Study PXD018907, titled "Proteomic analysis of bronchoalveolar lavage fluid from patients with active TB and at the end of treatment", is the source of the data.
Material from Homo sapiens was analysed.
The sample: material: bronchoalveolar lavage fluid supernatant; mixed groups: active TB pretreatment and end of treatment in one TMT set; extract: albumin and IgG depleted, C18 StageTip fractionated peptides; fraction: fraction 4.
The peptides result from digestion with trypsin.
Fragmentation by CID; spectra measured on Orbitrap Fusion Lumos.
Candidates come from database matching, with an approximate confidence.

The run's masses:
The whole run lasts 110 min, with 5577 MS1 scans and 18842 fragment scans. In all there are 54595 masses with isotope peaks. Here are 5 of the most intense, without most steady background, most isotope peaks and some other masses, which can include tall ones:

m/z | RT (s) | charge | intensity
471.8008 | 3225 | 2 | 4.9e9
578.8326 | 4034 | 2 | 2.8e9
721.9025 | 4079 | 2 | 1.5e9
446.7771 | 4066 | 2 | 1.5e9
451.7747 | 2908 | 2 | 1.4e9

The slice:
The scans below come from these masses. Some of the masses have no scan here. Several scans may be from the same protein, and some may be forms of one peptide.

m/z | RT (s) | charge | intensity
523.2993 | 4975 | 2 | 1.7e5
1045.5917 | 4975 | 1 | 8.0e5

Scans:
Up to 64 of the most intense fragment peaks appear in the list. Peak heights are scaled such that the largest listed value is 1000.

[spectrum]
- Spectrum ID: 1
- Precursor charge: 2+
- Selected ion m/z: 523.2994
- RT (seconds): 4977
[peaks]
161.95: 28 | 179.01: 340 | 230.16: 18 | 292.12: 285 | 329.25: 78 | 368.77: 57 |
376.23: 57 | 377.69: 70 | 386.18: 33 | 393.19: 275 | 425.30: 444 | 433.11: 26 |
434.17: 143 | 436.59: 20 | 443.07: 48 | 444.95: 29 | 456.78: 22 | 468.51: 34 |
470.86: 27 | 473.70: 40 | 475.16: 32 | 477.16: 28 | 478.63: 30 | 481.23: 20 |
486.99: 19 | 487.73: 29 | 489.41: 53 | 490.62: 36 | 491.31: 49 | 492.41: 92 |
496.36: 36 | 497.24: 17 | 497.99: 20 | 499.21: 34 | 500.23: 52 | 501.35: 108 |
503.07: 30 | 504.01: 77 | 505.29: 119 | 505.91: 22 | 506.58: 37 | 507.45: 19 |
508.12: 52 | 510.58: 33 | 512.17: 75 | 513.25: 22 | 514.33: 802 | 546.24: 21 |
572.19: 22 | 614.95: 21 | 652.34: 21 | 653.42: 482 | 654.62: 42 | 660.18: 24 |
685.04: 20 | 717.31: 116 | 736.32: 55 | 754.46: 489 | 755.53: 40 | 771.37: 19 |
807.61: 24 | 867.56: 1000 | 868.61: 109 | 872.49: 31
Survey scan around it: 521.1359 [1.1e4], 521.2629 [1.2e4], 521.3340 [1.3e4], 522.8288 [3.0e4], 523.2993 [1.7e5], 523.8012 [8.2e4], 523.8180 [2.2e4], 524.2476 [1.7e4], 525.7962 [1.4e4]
Top hit: [+229.1629]-VGPGLTLC[+57.0215]
Probability correct: 0.90
Assigned peaks: b7 = 867.56; b6 = 754.46; b5 = 653.42; y2 = 292.12; y3 = 393.19; b1 = 329.25

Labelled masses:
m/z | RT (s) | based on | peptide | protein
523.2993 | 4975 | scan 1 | [+229.1629]-VGPGLTLC[+57.0215] | NAPSA
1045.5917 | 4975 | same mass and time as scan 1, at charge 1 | [+229.1629]-VGPGLTLC[+57.0215] | NAPSA